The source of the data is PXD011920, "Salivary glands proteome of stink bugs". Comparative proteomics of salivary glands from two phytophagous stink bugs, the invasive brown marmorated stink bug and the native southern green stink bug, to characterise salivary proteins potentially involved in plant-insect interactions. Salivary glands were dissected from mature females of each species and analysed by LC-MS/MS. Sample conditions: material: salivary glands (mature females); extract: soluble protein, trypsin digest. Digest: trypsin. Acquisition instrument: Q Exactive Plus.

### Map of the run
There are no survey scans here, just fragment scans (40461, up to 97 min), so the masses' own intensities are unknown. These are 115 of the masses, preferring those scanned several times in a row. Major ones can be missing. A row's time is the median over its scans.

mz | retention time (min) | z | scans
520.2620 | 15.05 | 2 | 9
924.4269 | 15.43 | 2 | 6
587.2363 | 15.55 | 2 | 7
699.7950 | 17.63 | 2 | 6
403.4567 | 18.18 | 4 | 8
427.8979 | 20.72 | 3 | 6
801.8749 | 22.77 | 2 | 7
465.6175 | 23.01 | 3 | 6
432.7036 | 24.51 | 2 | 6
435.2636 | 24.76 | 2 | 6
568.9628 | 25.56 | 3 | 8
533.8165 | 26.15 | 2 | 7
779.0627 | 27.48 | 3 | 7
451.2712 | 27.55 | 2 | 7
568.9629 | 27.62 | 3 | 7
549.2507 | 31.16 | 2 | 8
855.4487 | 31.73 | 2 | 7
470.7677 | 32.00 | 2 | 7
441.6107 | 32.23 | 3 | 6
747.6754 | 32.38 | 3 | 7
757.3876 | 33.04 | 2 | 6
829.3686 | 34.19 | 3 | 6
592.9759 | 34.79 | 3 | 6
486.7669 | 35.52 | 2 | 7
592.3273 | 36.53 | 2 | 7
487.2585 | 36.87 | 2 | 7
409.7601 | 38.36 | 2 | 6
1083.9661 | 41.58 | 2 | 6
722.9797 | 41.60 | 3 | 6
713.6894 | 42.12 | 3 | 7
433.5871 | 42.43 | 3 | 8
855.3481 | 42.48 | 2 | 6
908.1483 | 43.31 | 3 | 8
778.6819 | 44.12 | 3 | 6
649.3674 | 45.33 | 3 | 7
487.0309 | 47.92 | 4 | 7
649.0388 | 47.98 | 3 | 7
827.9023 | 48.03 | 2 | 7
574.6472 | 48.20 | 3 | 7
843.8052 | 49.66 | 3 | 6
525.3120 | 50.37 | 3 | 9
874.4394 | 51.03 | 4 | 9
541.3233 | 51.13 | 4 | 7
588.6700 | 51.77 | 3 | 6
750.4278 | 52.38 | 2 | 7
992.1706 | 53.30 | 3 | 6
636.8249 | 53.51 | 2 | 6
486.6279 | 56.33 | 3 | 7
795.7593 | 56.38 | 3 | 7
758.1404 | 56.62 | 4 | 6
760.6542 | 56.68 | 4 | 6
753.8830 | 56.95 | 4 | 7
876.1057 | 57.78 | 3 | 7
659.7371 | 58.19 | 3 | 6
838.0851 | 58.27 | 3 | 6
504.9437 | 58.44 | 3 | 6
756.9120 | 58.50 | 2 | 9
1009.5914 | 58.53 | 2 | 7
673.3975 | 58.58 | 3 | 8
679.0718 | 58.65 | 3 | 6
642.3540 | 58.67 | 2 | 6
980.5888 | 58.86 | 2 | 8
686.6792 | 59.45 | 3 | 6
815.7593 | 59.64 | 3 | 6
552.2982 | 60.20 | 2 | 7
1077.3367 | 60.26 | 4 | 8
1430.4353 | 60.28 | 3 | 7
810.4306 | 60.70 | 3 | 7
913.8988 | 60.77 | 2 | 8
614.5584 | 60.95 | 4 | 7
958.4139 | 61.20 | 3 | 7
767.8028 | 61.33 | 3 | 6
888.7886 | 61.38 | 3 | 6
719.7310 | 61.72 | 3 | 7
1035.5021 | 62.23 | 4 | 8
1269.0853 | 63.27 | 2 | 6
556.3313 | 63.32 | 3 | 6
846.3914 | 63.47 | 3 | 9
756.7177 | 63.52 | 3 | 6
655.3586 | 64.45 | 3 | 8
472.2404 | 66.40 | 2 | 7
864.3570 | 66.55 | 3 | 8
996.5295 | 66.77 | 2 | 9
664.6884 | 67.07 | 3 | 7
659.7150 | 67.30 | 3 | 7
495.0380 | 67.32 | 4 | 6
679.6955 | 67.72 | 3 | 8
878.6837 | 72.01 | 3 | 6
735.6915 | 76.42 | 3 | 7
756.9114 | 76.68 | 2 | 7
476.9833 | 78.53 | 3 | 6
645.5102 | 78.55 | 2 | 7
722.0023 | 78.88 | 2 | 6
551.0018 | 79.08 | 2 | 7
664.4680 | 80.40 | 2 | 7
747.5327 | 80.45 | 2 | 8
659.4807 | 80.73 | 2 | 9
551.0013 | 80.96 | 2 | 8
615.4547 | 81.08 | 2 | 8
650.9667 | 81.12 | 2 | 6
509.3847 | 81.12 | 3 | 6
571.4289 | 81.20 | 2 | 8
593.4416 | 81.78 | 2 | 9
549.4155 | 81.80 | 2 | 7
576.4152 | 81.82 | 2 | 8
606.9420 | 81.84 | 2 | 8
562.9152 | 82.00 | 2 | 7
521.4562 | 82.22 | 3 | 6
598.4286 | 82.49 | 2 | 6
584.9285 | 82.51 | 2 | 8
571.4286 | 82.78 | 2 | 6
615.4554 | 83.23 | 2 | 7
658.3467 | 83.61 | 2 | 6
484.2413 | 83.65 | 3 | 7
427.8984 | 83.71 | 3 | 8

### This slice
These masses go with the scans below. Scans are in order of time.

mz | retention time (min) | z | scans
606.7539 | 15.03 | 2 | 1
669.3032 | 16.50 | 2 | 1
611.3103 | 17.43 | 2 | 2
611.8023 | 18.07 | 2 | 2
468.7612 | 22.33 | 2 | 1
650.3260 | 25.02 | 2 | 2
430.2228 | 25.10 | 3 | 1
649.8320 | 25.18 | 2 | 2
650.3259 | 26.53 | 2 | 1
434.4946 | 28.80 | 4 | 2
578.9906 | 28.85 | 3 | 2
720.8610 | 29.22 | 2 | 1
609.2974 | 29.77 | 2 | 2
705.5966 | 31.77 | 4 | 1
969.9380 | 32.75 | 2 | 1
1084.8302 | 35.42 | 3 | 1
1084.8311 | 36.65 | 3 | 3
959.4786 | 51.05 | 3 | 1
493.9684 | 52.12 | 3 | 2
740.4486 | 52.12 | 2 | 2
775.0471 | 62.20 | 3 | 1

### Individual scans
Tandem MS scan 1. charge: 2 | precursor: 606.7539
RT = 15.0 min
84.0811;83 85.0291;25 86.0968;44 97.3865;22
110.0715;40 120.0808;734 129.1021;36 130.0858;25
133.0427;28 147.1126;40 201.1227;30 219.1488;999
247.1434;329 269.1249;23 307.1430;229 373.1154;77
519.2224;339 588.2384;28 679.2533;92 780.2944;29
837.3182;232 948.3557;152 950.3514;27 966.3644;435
Matched peaks: 147.11 -> y1 +K, 307.14 -> y2 +C(+57.02), 519.22 -> y4 +PD, 679.25 -> y5 +C(+57.02), 780.29 -> y6 +T, 837.32 -> y7 +G, 966.36 -> y8 +E, 247.14 -> b2 +FV, 129.10 -> y1-H2O, 130.09 -> y1-NH3, 948.36 -> y8-H2O, 219.15 -> a2, 373.12 -> C(+57.02)PD internal, 84.08 -> Imm-K-NH3, 120.08 -> Imm-F, 133.04 -> Imm-C(cam)
Call: FVEGTC(+57.02)PDC(+57.02)K
Match probability: 0.99

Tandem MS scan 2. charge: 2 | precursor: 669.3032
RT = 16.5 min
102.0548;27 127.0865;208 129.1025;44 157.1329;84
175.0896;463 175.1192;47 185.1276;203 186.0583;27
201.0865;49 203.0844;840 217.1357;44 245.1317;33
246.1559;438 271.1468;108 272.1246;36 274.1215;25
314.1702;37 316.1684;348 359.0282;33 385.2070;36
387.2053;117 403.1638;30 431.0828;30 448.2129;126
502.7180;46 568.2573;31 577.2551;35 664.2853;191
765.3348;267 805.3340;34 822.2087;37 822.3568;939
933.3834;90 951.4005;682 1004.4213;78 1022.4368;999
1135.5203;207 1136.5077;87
Matched peaks: 175.12 -> y1 +R, 246.16 -> y2 +A, 448.21 -> y4 +SD, 577.26 -> y5 +E, 664.29 -> y6 +S, 765.33 -> y7 +T, 822.36 -> y8 +G, 951.40 -> y9 +E, 1022.44 -> y10 +A, 1135.52 -> y11 +I, 203.08 -> b2 +AM, 316.17 -> b3 +I, 387.21 -> b4 +A, 805.33 -> y8-NH3, 933.38 -> y9-H2O, 1004.42 -> y10-H2O, 502.72 -> y10-H2O(2+), 175.09 -> a2, 157.13 -> IA-CO internal, 185.13 -> IA internal, 201.09 -> AE internal, 217.14 -> MI-CO internal, 245.13 -> MI internal, 314.17 -> IAE internal, 102.05 -> Imm-E
Call: AMIAEGTSESDAR
Match probability: 0.99

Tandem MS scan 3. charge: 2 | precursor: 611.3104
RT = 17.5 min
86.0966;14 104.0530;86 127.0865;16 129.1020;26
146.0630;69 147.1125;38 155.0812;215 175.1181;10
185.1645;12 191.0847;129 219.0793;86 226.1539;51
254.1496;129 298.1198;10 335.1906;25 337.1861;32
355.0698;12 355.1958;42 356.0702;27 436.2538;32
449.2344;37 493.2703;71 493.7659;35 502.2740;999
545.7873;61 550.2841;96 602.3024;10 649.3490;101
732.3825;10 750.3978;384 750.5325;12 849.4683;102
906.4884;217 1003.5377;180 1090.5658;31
Matched peaks: 147.11 -> y1 +K, 335.19 -> y3 +ST, 449.23 -> y4 +N, 550.28 -> y5 +T, 649.35 -> y6 +V, 750.40 -> y7 +T, 849.47 -> y8 +V, 906.49 -> y9 +G, 1003.54 -> y10 +P, 502.27 -> y10(2+), 1090.57 -> y11 +S, 545.79 -> y11(2+), 219.08 -> b2 +MS, 129.10 -> y1-H2O, 732.38 -> y7-H2O, 493.27 -> y10-H2O(2+), 493.77 -> y10-NH3(2+), 298.12 -> b3-H2O, 191.08 -> a2, 602.30 -> p-H2O(2+), 127.09 -> PG-CO internal, 155.08 -> PG internal, 254.15 -> PGV internal, 355.20 -> PGVT internal, 104.05 -> Imm-M
Call: MSPGVTVTNSTK
Match probability: 0.99

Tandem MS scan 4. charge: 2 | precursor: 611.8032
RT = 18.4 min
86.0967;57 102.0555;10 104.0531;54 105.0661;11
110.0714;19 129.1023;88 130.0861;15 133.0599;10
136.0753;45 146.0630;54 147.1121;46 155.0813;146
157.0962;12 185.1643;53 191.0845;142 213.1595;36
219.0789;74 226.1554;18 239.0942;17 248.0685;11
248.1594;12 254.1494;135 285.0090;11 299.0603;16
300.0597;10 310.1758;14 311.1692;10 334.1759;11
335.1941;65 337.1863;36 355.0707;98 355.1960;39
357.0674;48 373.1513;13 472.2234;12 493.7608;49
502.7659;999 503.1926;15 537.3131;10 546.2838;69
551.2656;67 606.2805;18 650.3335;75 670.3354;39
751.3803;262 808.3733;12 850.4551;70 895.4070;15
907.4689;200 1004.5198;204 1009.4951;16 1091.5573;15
Against scan 3, the neutral mass is about 0.99 Da heavier. Shared peaks include that scan's b2, y1 and y3. Shifted by that mass: that scan's y5 to 551.27, y6 to 650.33, y7 to 751.38, y8 to 850.46, y9 to 907.47.
Matched peaks: 147.11 -> y1 +K, 248.16 -> y2 +T, 335.19 -> y3 +S, 551.27 -> y5 +TN(+0.98), 650.33 -> y6 +V, 751.38 -> y7 +T, 850.46 -> y8 +V, 907.47 -> y9 +G, 1004.52 -> y10 +P, 502.77 -> y10(2+), 1091.56 -> y11 +S, 546.28 -> y11(2+), 219.08 -> b2 +MS, 373.15 -> b4 +PG, 472.22 -> b5 +V, 129.10 -> y1-H2O, 130.09 -> y1-NH3, 493.76 -> y10-H2O(2+), 191.08 -> a2, 155.08 -> PG internal, 157.10 -> GV internal, 254.15 -> PGV internal, 355.20 -> PGVT internal, 104.05 -> Imm-M
Call: MSPGVTVTN(+0.98)STK
Match probability: 0.98

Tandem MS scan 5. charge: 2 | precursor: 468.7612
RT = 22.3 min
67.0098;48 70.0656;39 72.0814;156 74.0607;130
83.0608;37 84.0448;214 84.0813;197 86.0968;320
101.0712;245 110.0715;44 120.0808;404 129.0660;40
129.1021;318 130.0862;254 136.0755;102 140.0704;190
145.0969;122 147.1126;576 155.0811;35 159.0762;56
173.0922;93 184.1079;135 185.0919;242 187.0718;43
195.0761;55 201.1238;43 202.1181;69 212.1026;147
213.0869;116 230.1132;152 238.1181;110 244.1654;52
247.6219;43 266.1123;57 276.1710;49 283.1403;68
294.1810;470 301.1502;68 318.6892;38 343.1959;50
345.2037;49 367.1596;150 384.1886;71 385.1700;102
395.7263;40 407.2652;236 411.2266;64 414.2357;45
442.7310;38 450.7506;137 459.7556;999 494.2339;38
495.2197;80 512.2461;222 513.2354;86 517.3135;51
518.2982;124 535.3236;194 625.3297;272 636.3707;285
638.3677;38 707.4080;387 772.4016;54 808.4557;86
Matched peaks: 147.11 -> y1 +K, 294.18 -> y2 +F, 407.27 -> y3 +L, 535.32 -> y4 +Q, 636.37 -> y5 +T, 318.69 -> y5(2+), 707.41 -> y6 +A, 808.46 -> y7 +T, 230.11 -> b2 +QT, 301.15 -> b3 +A, 129.10 -> y1-H2O, 130.09 -> y1-NH3, 276.17 -> y2-H2O, 517.31 -> y4-H2O, 518.30 -> y4-NH3, 345.20 -> y6-H2O(2+), 395.73 -> y7-H2O(2+), 212.10 -> b2-H2O, 213.09 -> b2-NH3, 283.14 -> b3-H2O, 384.19 -> b4-H2O, 385.17 -> b4-NH3, 512.25 -> b5-H2O, 513.24 -> b5-NH3, 625.33 -> b6-H2O, 772.40 -> b7-H2O, 101.07 -> a1, 202.12 -> a2, 459.76 -> p-H2O(2+), 145.10 -> TA-CO internal, 155.08 -> TA-H2O internal, 173.09 -> TA internal, 343.20 -> TQL internal, 414.24 -> ATQL internal, 74.06 -> Imm-T, 84.04 -> Imm-Q-NH3, 84.08 -> Imm-K-NH3, 86.10 -> Imm-L/I, 120.08 -> Imm-F
Call: QTATQLFK
Match probability: 0.99

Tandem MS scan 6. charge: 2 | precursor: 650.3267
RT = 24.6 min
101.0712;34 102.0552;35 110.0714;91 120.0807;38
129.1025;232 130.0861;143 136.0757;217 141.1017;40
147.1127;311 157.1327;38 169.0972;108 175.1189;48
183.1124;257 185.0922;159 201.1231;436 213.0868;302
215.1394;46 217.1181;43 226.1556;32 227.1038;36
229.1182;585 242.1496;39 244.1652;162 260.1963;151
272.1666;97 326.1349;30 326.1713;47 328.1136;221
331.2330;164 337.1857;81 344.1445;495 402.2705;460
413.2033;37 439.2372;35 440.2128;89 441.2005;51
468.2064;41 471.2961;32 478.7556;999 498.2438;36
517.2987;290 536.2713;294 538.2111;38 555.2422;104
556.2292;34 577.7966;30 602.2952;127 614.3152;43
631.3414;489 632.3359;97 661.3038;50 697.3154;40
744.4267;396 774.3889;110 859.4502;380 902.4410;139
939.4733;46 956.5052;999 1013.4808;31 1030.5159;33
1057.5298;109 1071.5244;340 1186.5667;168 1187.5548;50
Matched peaks: 147.11 -> y1 +K, 260.20 -> y2 +L, 331.23 -> y3 +A, 402.27 -> y4 +A, 517.30 -> y5 +N(+0.98), 631.34 -> y6 +N, 744.43 -> y7 +L, 859.45 -> y8 +D, 956.51 -> y9 +P, 478.76 -> y9(2+), 1071.52 -> y10 +D, 536.27 -> y10(2+), 1186.57 -> y11 +D, 229.12 -> b2 +LD, 344.14 -> b3 +D, 441.20 -> b4 +P, 556.23 -> b5 +D, 129.10 -> y1-H2O, 130.09 -> y1-NH3, 614.32 -> y6-NH3, 939.47 -> y9-NH3, 326.13 -> b3-H2O, 538.21 -> b5-H2O, 201.12 -> a2, 413.20 -> a4, 185.09 -> DP-CO internal, 213.09 -> DP internal, 326.17 -> PDL internal, 328.11 -> DDP internal, 440.21 -> PDLN internal, 555.24 -> PDLNN(+0.98) internal
Call: LDDPDLNN(+0.98)AALK
Match probability: 0.99

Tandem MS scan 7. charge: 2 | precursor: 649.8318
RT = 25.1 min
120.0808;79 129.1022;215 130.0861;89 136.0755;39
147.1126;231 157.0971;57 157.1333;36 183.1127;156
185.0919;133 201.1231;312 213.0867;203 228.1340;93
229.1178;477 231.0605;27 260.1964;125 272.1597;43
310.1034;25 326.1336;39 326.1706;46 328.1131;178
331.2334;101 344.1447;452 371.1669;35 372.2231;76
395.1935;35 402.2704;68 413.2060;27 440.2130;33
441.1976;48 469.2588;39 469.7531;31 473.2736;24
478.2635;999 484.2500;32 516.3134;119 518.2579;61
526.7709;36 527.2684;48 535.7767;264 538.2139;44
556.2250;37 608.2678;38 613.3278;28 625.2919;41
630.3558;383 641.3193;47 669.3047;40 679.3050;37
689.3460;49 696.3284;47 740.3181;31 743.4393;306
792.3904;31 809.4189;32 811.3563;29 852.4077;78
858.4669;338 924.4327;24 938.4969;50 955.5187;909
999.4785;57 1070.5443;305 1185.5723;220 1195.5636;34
Against scan 6, this peptide measures about 0.99 Da lighter. Recurring here: scan 6's b2, b3, b4, b5, y1, y2, y3 and y4. Shifted by that mass: that scan's y5 to 516.31, y6 to 630.36, y7 to 743.44, y8 to 858.47, y9 to 955.52.
Matched peaks: 147.11 -> y1 +K, 260.20 -> y2 +L, 331.23 -> y3 +A, 402.27 -> y4 +A, 516.31 -> y5 +N, 630.36 -> y6 +N, 743.44 -> y7 +L, 372.22 -> y7(2+), 858.47 -> y8 +D, 955.52 -> y9 +P, 478.26 -> y9(2+), 1070.54 -> y10 +D, 535.78 -> y10(2+), 1185.57 -> y11 +D, 229.12 -> b2 +LD, 344.14 -> b3 +D, 441.20 -> b4 +P, 556.23 -> b5 +D, 669.30 -> b6 +L, 129.10 -> y1-H2O, 130.09 -> y1-NH3, 613.33 -> y6-NH3, 938.50 -> y9-NH3, 469.26 -> y9-H2O(2+), 469.75 -> y9-NH3(2+), 526.77 -> y10-H2O(2+), 527.27 -> y10-NH3(2+), 326.13 -> b3-H2O, 538.21 -> b5-H2O, 201.12 -> a2, 641.32 -> p-NH3(2+), 185.09 -> DP-CO internal, 213.09 -> DP internal, 228.13 -> LN internal, 231.06 -> DD internal, 326.17 -> PDL internal, 328.11 -> DDP internal, 371.17 -> NNAA internal, 440.21 -> PDLN internal, 625.29 -> PDLNNA internal
Call: LDDPDLNNAALK
Match probability: 0.99

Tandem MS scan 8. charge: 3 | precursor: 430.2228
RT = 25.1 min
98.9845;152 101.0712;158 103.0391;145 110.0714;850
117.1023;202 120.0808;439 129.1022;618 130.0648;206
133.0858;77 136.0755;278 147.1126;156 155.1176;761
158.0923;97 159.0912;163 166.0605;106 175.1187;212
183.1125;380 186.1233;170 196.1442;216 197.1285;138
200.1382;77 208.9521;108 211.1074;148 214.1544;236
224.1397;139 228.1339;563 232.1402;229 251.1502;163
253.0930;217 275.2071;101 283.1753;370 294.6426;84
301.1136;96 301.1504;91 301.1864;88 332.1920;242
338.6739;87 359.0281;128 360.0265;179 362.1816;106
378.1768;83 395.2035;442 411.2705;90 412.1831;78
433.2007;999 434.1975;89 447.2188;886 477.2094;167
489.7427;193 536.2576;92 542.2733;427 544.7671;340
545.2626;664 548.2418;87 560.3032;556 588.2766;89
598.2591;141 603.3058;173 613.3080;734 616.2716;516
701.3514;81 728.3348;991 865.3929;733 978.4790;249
Matched peaks: 147.11 -> y1 +K, 332.19 -> y3 +GQ, 447.22 -> y4 +N(+0.98), 560.30 -> y5 +L, 186.12 -> b2 +KG, 301.15 -> b3 +D, 616.27 -> b5 +EW, 129.10 -> y1-H2O, 412.18 -> b4-H2O, 598.26 -> b5-H2O, 588.28 -> a5, 101.07 -> Imm-Q, 159.09 -> Imm-W
Call: KGDEWILN(+0.98)GQK
Match probability: 0.50
Other candidates: KGDEWIIN(+0.98)GQK (0.50)

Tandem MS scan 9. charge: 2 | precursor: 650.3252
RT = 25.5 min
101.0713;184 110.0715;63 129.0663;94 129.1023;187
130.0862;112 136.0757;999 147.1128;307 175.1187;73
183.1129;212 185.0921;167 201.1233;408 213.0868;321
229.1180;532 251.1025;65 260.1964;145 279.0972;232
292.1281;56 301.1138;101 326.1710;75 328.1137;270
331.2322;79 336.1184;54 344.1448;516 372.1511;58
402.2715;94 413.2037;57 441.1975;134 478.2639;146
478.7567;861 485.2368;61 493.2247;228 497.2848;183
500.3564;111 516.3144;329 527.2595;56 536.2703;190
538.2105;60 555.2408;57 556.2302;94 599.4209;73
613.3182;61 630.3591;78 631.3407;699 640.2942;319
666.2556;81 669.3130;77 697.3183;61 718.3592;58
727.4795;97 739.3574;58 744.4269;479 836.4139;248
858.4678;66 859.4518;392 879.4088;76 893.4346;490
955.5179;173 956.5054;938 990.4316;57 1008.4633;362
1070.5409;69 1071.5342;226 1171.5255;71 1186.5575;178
The same precursor as scan 6. A modification may sit on another residue here, which would move the fragments between the two sites. Shared peaks include scan 6's y6, y7, y8, y9, y9(2+), y10, y10(2+) and y11.
Matched peaks: 147.11 -> y1 +K, 260.20 -> y2 +L, 331.23 -> y3 +A, 402.27 -> y4 +A, 516.31 -> y5 +N, 631.34 -> y6 +N(+0.98), 744.43 -> y7 +L, 859.45 -> y8 +D, 956.51 -> y9 +P, 478.76 -> y9(2+), 1071.53 -> y10 +D, 536.27 -> y10(2+), 1186.56 -> y11 +D, 229.12 -> b2 +LD, 344.14 -> b3 +D, 441.20 -> b4 +P, 556.23 -> b5 +D, 669.31 -> b6 +L, 129.10 -> y1-H2O, 130.09 -> y1-NH3, 527.26 -> y10-H2O(2+), 538.21 -> b5-H2O, 201.12 -> a2, 413.20 -> a4, 185.09 -> DP-CO internal, 213.09 -> DP internal, 301.11 -> N(+0.98)NA internal, 326.17 -> PDL internal, 328.11 -> DDP internal, 372.15 -> N(+0.98)NAA internal, 555.24 -> PDLN(+0.98)N internal
Call: LDDPDLN(+0.98)NAALK
Match probability: 0.95

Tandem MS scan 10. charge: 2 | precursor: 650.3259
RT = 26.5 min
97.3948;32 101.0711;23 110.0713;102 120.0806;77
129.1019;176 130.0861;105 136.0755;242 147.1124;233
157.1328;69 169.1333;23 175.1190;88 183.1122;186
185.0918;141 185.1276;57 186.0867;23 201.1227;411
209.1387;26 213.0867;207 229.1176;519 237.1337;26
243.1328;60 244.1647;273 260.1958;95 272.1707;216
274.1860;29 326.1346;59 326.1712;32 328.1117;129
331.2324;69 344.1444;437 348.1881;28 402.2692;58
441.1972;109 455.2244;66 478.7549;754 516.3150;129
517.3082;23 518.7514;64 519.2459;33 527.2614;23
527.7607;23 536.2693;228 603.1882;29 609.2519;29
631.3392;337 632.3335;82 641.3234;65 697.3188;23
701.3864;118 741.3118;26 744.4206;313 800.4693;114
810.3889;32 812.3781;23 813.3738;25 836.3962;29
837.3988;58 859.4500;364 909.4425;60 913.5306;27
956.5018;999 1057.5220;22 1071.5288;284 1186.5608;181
Same precursor as scan 9. The peaks in common include that scan's y6, y7, y8, y9, y9(2+), y10, y10(2+) and y11.
Matched peaks: 147.11 -> y1 +K, 260.20 -> y2 +L, 331.23 -> y3 +A, 402.27 -> y4 +A, 516.32 -> y5 +N, 631.34 -> y6 +N(+0.98), 744.42 -> y7 +L, 859.45 -> y8 +D, 956.50 -> y9 +P, 478.75 -> y9(2+), 1071.53 -> y10 +D, 536.27 -> y10(2+), 1186.56 -> y11 +D, 229.12 -> b2 +LD, 344.14 -> b3 +D, 441.20 -> b4 +P, 129.10 -> y1-H2O, 130.09 -> y1-NH3, 527.26 -> y10-H2O(2+), 326.13 -> b3-H2O, 201.12 -> a2, 641.32 -> p-H2O(2+), 157.13 -> AL-CO internal, 185.09 -> DP-CO internal, 185.13 -> AL internal, 186.09 -> NA internal, 213.09 -> DP internal, 326.17 -> PDL internal, 328.11 -> DDP internal, 527.76 -> y10-H2O(2+)+i
Call: LDDPDLN(+0.98)NAALK
Match probability: 0.95

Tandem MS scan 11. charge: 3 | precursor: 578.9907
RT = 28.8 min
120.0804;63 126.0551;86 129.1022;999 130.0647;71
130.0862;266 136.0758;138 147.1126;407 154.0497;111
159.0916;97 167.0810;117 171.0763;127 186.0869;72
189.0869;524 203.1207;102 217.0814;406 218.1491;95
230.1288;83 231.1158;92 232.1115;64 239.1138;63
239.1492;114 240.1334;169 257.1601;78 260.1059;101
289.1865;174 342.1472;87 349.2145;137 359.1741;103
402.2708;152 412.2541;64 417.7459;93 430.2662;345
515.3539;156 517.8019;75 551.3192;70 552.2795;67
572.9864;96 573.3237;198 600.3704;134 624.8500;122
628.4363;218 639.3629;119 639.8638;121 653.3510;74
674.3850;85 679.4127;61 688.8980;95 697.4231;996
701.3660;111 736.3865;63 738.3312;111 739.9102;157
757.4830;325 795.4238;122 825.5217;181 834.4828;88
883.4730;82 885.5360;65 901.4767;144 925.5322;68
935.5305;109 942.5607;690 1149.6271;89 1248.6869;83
Matched peaks: 147.11 -> y1 +K, 430.27 -> y4 +PSV, 600.37 -> y6 +GL, 697.42 -> y7 +P, 349.21 -> y7(2+), 834.48 -> y8 +H, 417.75 -> y8(2+), 935.53 -> y9 +T, 517.80 -> y10(2+) +V, 1149.63 -> y11 +D, 1248.69 -> y12 +V, 624.85 -> y12(2+), 674.39 -> y13(2+) +V, 739.91 -> y14(2+) +M, 257.16 -> b2 +KQ, 701.37 -> b6, 901.48 -> b8 +VT, 653.35 -> b12(2+), 129.10 -> y1-H2O, 130.09 -> y1-NH3, 412.25 -> y4-H2O, 679.41 -> y7-H2O, 795.42 -> y15-NH3(2+), 239.15 -> b2-H2O, 240.13 -> b2-NH3, 120.08 -> b2-H2O(2+), 883.47 -> b8-H2O, 736.39 -> b14-H2O(2+), 572.99 -> p-H2O(3+), 203.12 -> MV-CO internal, 231.12 -> MV internal, 232.11 -> QM-CO internal, 239.11 -> TH internal, 260.11 -> QM internal, 359.17 -> QMV internal, 551.32 -> PGLPSV internal, 573.32 -> p-H2O(3+)+i
Call: KQMVVDVTHPGLPSVK
Match probability: 0.99

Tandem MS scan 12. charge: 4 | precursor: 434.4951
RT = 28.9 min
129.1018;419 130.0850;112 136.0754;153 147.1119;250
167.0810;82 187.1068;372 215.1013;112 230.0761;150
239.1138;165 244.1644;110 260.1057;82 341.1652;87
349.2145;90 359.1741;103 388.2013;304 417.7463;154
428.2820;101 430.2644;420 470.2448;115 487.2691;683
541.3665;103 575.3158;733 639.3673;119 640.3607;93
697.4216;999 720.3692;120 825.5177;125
The same neutral mass as scan 11, at another charge and at about the same time. Recurring here: that scan's y1, y4, y7, y7(2+) and y8(2+).
Matched peaks: 147.11 -> y1 +K, 430.26 -> y4 +PSV, 697.42 -> y7 +PGL, 349.21 -> y7(2+), 417.75 -> y8(2+) +H, 575.32 -> y11(2+) +DVT, 388.20 -> b3 +KQM, 487.27 -> b4 +V, 129.10 -> y1-H2O, 130.09 -> y1-NH3, 470.24 -> b4-NH3, 187.11 -> SV internal, 215.10 -> VD internal, 239.11 -> TH internal, 260.11 -> QM internal, 359.17 -> QMV internal
Call: KQMVVDVTHPGLPSVK
Match probability: 0.90

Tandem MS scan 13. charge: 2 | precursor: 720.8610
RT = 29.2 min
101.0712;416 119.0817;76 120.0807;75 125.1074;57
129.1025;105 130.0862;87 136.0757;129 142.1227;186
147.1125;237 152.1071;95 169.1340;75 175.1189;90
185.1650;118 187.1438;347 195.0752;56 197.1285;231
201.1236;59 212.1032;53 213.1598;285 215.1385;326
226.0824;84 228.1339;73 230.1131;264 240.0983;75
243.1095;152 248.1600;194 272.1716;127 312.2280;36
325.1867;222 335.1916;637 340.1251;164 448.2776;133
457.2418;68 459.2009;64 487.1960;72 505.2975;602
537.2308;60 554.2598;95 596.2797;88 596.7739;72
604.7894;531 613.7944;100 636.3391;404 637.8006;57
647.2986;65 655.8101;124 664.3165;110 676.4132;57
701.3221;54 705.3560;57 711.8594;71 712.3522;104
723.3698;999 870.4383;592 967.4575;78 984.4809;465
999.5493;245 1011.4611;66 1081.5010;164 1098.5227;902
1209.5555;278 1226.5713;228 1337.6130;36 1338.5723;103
Matched peaks: 147.11 -> y1 +K, 248.16 -> y2 +T, 335.19 -> y3 +S, 448.28 -> y4 +L, 505.30 -> y5 +G, 636.34 -> y6 +M, 723.37 -> y7 +S, 870.44 -> y8 +F, 984.48 -> y9 +N, 1098.52 -> y10 +N, 1226.57 -> y11 +Q, 613.79 -> y11(2+), 664.32 -> y12(2+) +T, 215.14 -> b2 +LT, 457.24 -> b4 +QN, 129.10 -> y1-H2O, 130.09 -> y1-NH3, 705.36 -> y7-H2O, 967.46 -> y9-NH3, 1081.50 -> y10-NH3, 1209.56 -> y11-NH3, 604.79 -> y11-H2O(2+), 655.81 -> y12-NH3(2+), 197.13 -> b2-H2O, 325.19 -> b3-H2O, 554.26 -> b5-NH3, 701.32 -> b6-NH3, 187.14 -> a2, 711.86 -> p-H2O(2+), 712.35 -> p-NH3(2+), 201.12 -> LS internal, 212.10 -> TQ-H2O internal, 230.11 -> TQ internal, 243.11 -> QN internal, 101.07 -> Imm-Q, 120.08 -> Imm-F
Call: LTQNNFSMGLSTK
Match probability: 0.99

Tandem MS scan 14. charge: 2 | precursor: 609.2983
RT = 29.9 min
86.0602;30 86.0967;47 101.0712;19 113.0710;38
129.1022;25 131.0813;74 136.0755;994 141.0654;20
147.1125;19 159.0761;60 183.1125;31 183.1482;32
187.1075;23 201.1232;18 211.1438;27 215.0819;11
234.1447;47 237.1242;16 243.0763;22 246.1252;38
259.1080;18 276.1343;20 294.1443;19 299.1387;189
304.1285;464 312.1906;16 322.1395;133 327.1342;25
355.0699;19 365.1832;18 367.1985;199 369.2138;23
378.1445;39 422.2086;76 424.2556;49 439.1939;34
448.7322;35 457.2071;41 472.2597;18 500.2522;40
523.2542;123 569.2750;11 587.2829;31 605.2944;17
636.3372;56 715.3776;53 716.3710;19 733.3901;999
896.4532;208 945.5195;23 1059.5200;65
Matched peaks: 147.11 -> y1 +K, 234.14 -> y2 +S, 365.18 -> y3 +M, 422.21 -> y4 +G, 523.25 -> y5 +T, 636.34 -> y6 +L, 733.39 -> y7 +P, 367.20 -> y7(2+), 896.45 -> y8 +Y, 448.73 -> y8(2+), 1059.52 -> y9 +Y, 159.08 -> b2 +GT, 322.14 -> b3 +Y, 129.10 -> y1-H2O, 715.38 -> y7-H2O, 141.07 -> b2-H2O, 304.13 -> b3-H2O, 131.08 -> a2, 294.14 -> a3, 183.15 -> PL-CO internal, 211.14 -> PL internal, 299.14 -> YY-CO internal, 312.19 -> PLT internal, 327.13 -> YY internal, 369.21 -> PLTG internal, 500.25 -> PLTGM internal, 587.28 -> PLTGMS internal, 86.10 -> Imm-L/I, 136.08 -> Imm-Y
Call: GTYYPLTGMSK
Match probability: 0.99

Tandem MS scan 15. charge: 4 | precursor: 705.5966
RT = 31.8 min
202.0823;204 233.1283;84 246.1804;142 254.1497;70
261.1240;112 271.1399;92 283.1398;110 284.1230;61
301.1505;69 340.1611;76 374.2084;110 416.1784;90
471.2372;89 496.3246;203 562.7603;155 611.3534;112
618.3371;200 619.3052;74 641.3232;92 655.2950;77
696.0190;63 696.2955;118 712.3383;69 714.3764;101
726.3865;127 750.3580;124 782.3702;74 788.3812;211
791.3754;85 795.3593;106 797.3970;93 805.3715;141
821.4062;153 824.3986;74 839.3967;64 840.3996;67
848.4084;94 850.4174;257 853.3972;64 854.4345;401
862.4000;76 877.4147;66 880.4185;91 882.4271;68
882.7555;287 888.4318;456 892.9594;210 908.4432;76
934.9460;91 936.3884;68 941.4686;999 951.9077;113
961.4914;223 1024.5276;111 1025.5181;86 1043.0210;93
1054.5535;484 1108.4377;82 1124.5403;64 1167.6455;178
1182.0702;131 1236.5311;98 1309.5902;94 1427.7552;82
Matched peaks: 246.18 -> y2 +VK, 496.32 -> y4 +HL, 611.35 -> y5 +D, 726.39 -> y6 +D, 854.43 -> y8 +GA, 941.47 -> y9 +S, 471.24 -> y9(2+), 1054.55 -> y10 +I, 1167.65 -> y11 +L, 1427.76 -> y13 +PY, 714.38 -> y13(2+), 892.96 -> y17(2+), 961.49 -> y18(2+) +H, 641.32 -> y18(3+), 1043.02 -> y19(2+) +Y, 1124.54 -> y20(2+) +Y, 1182.07 -> y21(2+) +D, 788.38 -> y21(3+), 821.41 -> y22(3+) +V, 850.42 -> y23(3+) +S, 888.43 -> y24(3+) +N, 271.14 -> b3 +GVN, 340.16 -> b4-H2O, 202.08 -> NS internal, 233.13 -> PY-CO internal, 261.12 -> PY internal, 283.14 -> VNS-H2O internal, 301.15 -> VNS internal, 374.21 -> PYL internal, 416.18 -> NSVD internal
Call: GVNSVDYYHGGDKPYLISGADDHLVK
Match probability: 0.99

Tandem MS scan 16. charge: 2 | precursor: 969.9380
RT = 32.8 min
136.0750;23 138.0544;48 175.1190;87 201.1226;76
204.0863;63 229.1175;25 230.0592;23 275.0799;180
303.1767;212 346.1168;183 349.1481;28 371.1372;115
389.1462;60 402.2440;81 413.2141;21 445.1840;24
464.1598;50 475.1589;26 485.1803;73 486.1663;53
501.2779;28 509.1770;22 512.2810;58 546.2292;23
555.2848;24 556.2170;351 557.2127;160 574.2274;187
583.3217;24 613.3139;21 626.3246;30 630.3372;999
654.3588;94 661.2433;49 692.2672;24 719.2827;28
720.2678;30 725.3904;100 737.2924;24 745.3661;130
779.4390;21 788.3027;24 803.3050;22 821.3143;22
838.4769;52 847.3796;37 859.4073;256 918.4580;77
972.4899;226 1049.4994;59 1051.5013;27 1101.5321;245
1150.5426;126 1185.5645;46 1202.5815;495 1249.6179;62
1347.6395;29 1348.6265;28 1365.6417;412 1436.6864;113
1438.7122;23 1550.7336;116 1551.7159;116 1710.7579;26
Matched peaks: 175.12 -> y1 +R, 303.18 -> y2 +Q, 402.24 -> y3 +V, 630.34 -> y5 +PM, 745.37 -> y6 +D, 859.41 -> y7 +N, 972.49 -> y8 +L, 1101.53 -> y9 +E, 1202.58 -> y10 +T, 1365.64 -> y11 +Y, 1436.69 -> y12 +A, 1550.73 -> y13 +N, 1710.76 -> y14 +C(+57.02), 229.12 -> b2 +EV, 389.15 -> b3 +C(+57.02), 574.23 -> b5 +NA, 737.29 -> b6 +Y, 613.31 -> y5-NH3, 1185.56 -> y10-NH3, 1347.64 -> y11-H2O, 1348.63 -> y11-NH3, 371.14 -> b3-H2O, 485.18 -> b4-H2O, 486.17 -> b4-NH3, 556.22 -> b5-H2O, 719.28 -> b6-H2O, 720.27 -> b6-NH3, 821.31 -> b7-NH3, 201.12 -> a2, 546.23 -> a5, 275.08 -> C(+57.02)N internal, 346.12 -> C(+57.02)NA internal, 349.15 -> NAY internal, 445.18 -> VC(+57.02)NA internal, 509.18 -> C(+57.02)NAY internal, 136.08 -> Imm-Y
Call: EVC(+57.02)NAYTELNDPMVQR
Match probability: 0.99

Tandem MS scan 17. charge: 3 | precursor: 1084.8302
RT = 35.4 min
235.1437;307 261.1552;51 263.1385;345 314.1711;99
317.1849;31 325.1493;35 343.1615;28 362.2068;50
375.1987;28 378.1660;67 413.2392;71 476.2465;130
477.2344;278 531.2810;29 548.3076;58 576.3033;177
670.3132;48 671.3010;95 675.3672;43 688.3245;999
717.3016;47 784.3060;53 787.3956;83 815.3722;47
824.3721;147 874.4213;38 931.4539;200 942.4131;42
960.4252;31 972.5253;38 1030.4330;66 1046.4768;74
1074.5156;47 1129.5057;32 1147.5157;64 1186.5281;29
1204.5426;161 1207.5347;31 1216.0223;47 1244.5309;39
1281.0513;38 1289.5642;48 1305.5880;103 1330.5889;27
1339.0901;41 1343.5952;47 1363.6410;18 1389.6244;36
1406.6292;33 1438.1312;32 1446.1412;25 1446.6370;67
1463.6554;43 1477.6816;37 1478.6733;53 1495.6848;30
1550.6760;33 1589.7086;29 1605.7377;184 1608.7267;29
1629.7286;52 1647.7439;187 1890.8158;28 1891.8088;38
Matched peaks: 261.16 -> y2 +NK, 375.20 -> y3 +N, 476.25 -> y4 +T, 688.32 -> y6 +PD, 960.43 -> y9 +GSQ, 1216.02 -> y24(2+), 1289.56 -> y25(2+) +F, 1339.09 -> y26(2+) +V, 1446.14 -> y28(2+) +DV, 1495.68 -> y29(2+) +V, 263.14 -> b2 +VY, 362.21 -> b3 +V, 477.23 -> b4 +D, 576.30 -> b5 +V, 675.37 -> b6 +V, 670.31 -> y6-H2O, 671.30 -> y6-NH3, 942.41 -> y9-H2O, 1281.05 -> y25-NH3(2+), 1330.59 -> y26-NH3(2+), 235.14 -> a2, 548.31 -> a5, 314.17 -> VDV internal, 343.16 -> PSGT internal, 378.17 -> YVD internal, 413.24 -> VDVV internal, 1446.64 -> y28(2+)+i
Call: VYVDVVFNHM(+15.99)SANQPSGTTGTAGSQPDTNNK
Match probability: 0.85
Other candidates: none of these (0.15)

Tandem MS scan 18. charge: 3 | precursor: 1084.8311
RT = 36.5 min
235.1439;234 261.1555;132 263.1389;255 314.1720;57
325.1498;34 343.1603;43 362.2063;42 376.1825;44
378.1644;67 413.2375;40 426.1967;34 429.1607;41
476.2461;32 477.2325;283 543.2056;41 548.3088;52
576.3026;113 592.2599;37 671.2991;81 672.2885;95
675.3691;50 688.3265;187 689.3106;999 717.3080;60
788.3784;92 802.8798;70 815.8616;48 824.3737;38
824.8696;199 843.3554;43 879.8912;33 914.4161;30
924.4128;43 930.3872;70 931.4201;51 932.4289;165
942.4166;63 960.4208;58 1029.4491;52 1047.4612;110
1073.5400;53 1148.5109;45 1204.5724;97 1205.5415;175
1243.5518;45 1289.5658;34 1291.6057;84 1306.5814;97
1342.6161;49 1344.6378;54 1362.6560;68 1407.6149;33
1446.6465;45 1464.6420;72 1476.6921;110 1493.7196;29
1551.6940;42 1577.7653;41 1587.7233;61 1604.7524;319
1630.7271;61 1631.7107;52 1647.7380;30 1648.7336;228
Same precursor as scan 17. A modification may sit on another residue here, which would move the fragments between the two sites. Shared peaks include scan 17's b2, b3, b4, b5, b6, y2, y4 and y25(2+).
Matched peaks: 261.16 -> y2 +NK, 476.25 -> y4 +TN, 1047.46 -> y10, 1148.51 -> y11 +T, 1205.54 -> y12 +G, 1306.58 -> y13 +T, 1407.61 -> y14 +T, 1464.64 -> y15 +G, 1551.69 -> y16 +S, 1648.73 -> y17 +P, 824.87 -> y17(2+), 1289.57 -> y25(2+), 263.14 -> b2 +VY, 362.21 -> b3 +V, 477.23 -> b4 +D, 576.30 -> b5 +V, 675.37 -> b6 +V, 1073.54 -> b9 +FNH, 1204.57 -> b10 +M, 1291.61 -> b11 +S, 1362.66 -> b12 +A, 1476.69 -> b13 +N, 1604.75 -> b14 +Q, 802.88 -> b14(2+), 1029.45 -> y10-H2O, 1446.65 -> y15-H2O, 1630.73 -> y17-H2O, 1631.71 -> y17-NH3, 815.86 -> y17-H2O(2+), 879.89 -> y18-H2O(2+), 1344.64 -> b12-H2O, 1587.72 -> b14-NH3, 914.42 -> b17-H2O(2+), 235.14 -> a2, 548.31 -> a5, 314.17 -> VDV internal, 343.16 -> PSGT internal, 378.16 -> YVD internal, 413.24 -> VDVV internal
Call: VYVDVVFNHMSANQPSGTTGTAGSQP(+15.99)DTNNK
Match probability: 0.99

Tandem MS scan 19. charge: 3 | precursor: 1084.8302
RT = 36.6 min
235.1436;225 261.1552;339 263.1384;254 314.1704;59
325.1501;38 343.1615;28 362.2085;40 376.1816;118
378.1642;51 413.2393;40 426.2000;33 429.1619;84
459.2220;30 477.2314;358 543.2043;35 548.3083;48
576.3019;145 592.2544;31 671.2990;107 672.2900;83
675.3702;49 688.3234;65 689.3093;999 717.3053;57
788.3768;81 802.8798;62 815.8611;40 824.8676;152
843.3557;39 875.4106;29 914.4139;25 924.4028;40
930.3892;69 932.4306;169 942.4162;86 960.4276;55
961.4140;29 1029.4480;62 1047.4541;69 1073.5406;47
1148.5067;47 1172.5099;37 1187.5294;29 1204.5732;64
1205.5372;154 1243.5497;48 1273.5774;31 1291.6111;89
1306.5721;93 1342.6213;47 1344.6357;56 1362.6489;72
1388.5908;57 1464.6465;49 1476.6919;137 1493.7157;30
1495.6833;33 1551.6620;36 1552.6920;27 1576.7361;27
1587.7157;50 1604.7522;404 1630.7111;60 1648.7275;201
Same neutral mass and time as scan 18, whose y10, y11, y12, y13, y15, y16, y17 and y17(2+) recur. So this is probably the same peptide, though this scan can't settle it alone.
Matched peaks: -
Call: no reliable match

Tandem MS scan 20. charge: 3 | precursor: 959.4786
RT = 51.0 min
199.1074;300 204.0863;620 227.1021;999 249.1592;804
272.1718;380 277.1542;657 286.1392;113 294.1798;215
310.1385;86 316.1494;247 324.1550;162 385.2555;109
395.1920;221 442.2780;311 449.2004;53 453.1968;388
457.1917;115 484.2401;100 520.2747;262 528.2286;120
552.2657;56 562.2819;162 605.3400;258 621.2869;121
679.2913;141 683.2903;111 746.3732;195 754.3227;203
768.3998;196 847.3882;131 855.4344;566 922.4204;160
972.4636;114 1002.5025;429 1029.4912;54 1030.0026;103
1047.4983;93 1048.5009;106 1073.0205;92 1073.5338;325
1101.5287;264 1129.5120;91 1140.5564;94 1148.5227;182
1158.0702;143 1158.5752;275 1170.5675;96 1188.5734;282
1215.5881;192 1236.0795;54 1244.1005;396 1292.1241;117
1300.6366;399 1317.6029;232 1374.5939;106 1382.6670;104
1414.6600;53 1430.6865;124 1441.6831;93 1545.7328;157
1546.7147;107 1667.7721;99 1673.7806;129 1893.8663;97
Matched peaks: 385.26 -> y3 +PIR, 442.28 -> y4 +G, 605.34 -> y5 +Y, 768.40 -> y6 +Y, 855.43 -> y7 +S, 1002.50 -> y8 +F, 1073.53 -> y9 +A, 1188.57 -> y10 +D, 1317.60 -> y11 +E, 1430.69 -> y12 +L, 1545.73 -> y13 +D, 1673.78 -> y14 +Q, 1029.49 -> y18(2+), 1073.02 -> y19(2+) +S, 1101.53 -> y20(2+) +G, 1158.07 -> y21(2+) +L, 1215.59 -> y22(2+) +D, 1244.10 -> y23(2+) +G, 1300.64 -> y24(2+) +I, 277.15 -> b2 +IY, 562.28 -> b5 +IGD, 1170.57 -> y10-H2O, 1292.12 -> y24-NH3(2+), 249.16 -> a2, 286.14 -> IGD internal, 449.20 -> YIGD internal, 1158.58 -> y21(2+)+i
Call: IYIGDLGSAANKQDLEDAFSYYGPIR
Match probability: 0.99

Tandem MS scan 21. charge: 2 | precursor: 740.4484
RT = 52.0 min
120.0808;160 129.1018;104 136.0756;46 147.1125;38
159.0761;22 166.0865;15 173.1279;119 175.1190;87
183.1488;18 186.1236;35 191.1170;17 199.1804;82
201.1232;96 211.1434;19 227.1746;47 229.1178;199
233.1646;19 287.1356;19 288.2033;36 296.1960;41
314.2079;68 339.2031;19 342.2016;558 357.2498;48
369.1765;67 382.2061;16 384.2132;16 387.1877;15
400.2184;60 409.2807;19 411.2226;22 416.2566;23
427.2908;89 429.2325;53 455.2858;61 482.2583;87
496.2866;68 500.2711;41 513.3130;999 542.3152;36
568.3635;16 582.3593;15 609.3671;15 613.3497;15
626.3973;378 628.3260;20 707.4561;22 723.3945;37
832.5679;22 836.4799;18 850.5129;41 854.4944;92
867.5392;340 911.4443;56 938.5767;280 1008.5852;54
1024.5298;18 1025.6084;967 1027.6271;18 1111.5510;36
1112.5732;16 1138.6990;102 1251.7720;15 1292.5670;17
Matched peaks: 175.12 -> y1 +R, 288.20 -> y2 +I, 416.26 -> y3 +Q, 513.31 -> y4 +P, 626.40 -> y5 +L, 867.54 -> y7 +QL, 938.58 -> y8 +A, 1025.61 -> y9 +S, 1138.70 -> y10 +I, 1251.77 -> y11 +L, 229.12 -> b2 +LD, 342.20 -> b3 +L, 455.29 -> b4 +I, 542.32 -> b5 +S, 613.35 -> b6 +A, 854.49 -> b8 +QL, 496.29 -> y4-NH3, 609.37 -> y5-NH3, 850.51 -> y7-NH3, 1008.59 -> y9-NH3, 723.39 -> b7-H2O, 836.48 -> b8-H2O, 201.12 -> a2, 314.21 -> a3, 427.29 -> a4, 159.08 -> SA internal, 183.15 -> LP-CO internal, 199.18 -> LI-CO internal, 211.14 -> LP internal, 227.17 -> LI internal, 287.14 -> SAQ internal, 339.20 -> LPQ internal, 400.22 -> ISAQ internal, 429.23 -> DLIS internal
Call: LDLISAQLLPQIR
Match probability: 0.99

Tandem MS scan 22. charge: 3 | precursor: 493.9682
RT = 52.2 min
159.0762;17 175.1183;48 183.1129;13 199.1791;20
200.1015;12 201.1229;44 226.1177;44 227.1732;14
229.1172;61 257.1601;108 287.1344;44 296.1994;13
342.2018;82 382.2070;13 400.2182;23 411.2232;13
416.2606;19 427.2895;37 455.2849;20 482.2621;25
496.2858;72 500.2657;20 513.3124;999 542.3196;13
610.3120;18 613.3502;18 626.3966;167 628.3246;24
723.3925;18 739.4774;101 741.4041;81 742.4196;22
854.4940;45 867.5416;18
Same neutral mass as scan 21, in a different charge state and at about the same time. Shared peaks include scan 21's b5, b6, b8, y1, y3, y4, y5 and y7.
Matched peaks: 175.12 -> y1 +R, 416.26 -> y3 +QI, 513.31 -> y4 +P, 257.16 -> y4(2+), 626.40 -> y5 +L, 739.48 -> y6 +L, 867.54 -> y7 +Q, 229.12 -> b2 +LD, 342.20 -> b3 +L, 455.28 -> b4 +I, 542.32 -> b5 +S, 613.35 -> b6 +A, 854.49 -> b8 +QL, 496.29 -> y4-NH3, 201.12 -> a2, 427.29 -> a4, 159.08 -> SA internal, 199.18 -> LI-CO internal, 200.10 -> AQ internal, 226.12 -> PQ internal, 227.17 -> LI internal, 287.13 -> SAQ internal, 400.22 -> ISAQ internal
Call: LDLISAQLLPQIR
Match probability: 0.99

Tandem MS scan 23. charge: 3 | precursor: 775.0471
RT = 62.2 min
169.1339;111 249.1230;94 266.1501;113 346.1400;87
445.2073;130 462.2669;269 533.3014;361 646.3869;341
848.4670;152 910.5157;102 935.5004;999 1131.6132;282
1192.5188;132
Matched peaks: 462.27 -> y4, 533.30 -> y5 +A, 646.39 -> y6 +I, 848.47 -> y8 +AM, 935.50 -> y9 +S, 1131.61 -> y11 +PV, 1192.52 -> b11, 346.14 -> b3-H2O, 445.21 -> b4-H2O, 249.12 -> a2
Call: EFSVVDTNGENPVSAMIASISR
Match probability: 0.90

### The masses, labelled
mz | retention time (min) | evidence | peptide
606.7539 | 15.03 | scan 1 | FVEGTC(+57.02)PDC(+57.02)K
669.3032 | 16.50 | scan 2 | AMIAEGTSESDAR
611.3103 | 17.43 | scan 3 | MSPGVTVTNSTK
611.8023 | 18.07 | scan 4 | MSPGVTVTN(+0.98)STK
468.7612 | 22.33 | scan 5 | QTATQLFK
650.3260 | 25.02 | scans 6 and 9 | LDDPDLNN(+0.98)AALK
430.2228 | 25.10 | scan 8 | KGDEWILN(+0.98)GQK (I or L uncertain)
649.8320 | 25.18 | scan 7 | LDDPDLNNAALK
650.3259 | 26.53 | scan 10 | LDDPDLN(+0.98)NAALK
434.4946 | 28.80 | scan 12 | KQMVVDVTHPGLPSVK
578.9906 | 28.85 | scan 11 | KQMVVDVTHPGLPSVK
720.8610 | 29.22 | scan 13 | LTQNNFSMGLSTK
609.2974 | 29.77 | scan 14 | GTYYPLTGMSK
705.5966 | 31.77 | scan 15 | GVNSVDYYHGGDKPYLISGADDHLVK
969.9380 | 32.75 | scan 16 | EVC(+57.02)NAYTELNDPMVQR
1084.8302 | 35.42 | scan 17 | VYVDVVFNHM(+15.99)SANQPSGTTGTAGSQPDTNNK
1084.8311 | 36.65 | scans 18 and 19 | VYVDVVFNHMSANQPSGTTGTAGSQP(+15.99)DTNNK
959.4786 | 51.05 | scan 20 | IYIGDLGSAANKQDLEDAFSYYGPIR
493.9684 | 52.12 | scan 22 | LDLISAQLLPQIR
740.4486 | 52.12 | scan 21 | LDLISAQLLPQIR
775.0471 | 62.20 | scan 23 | EFSVVDTNGENPVSAMIASISR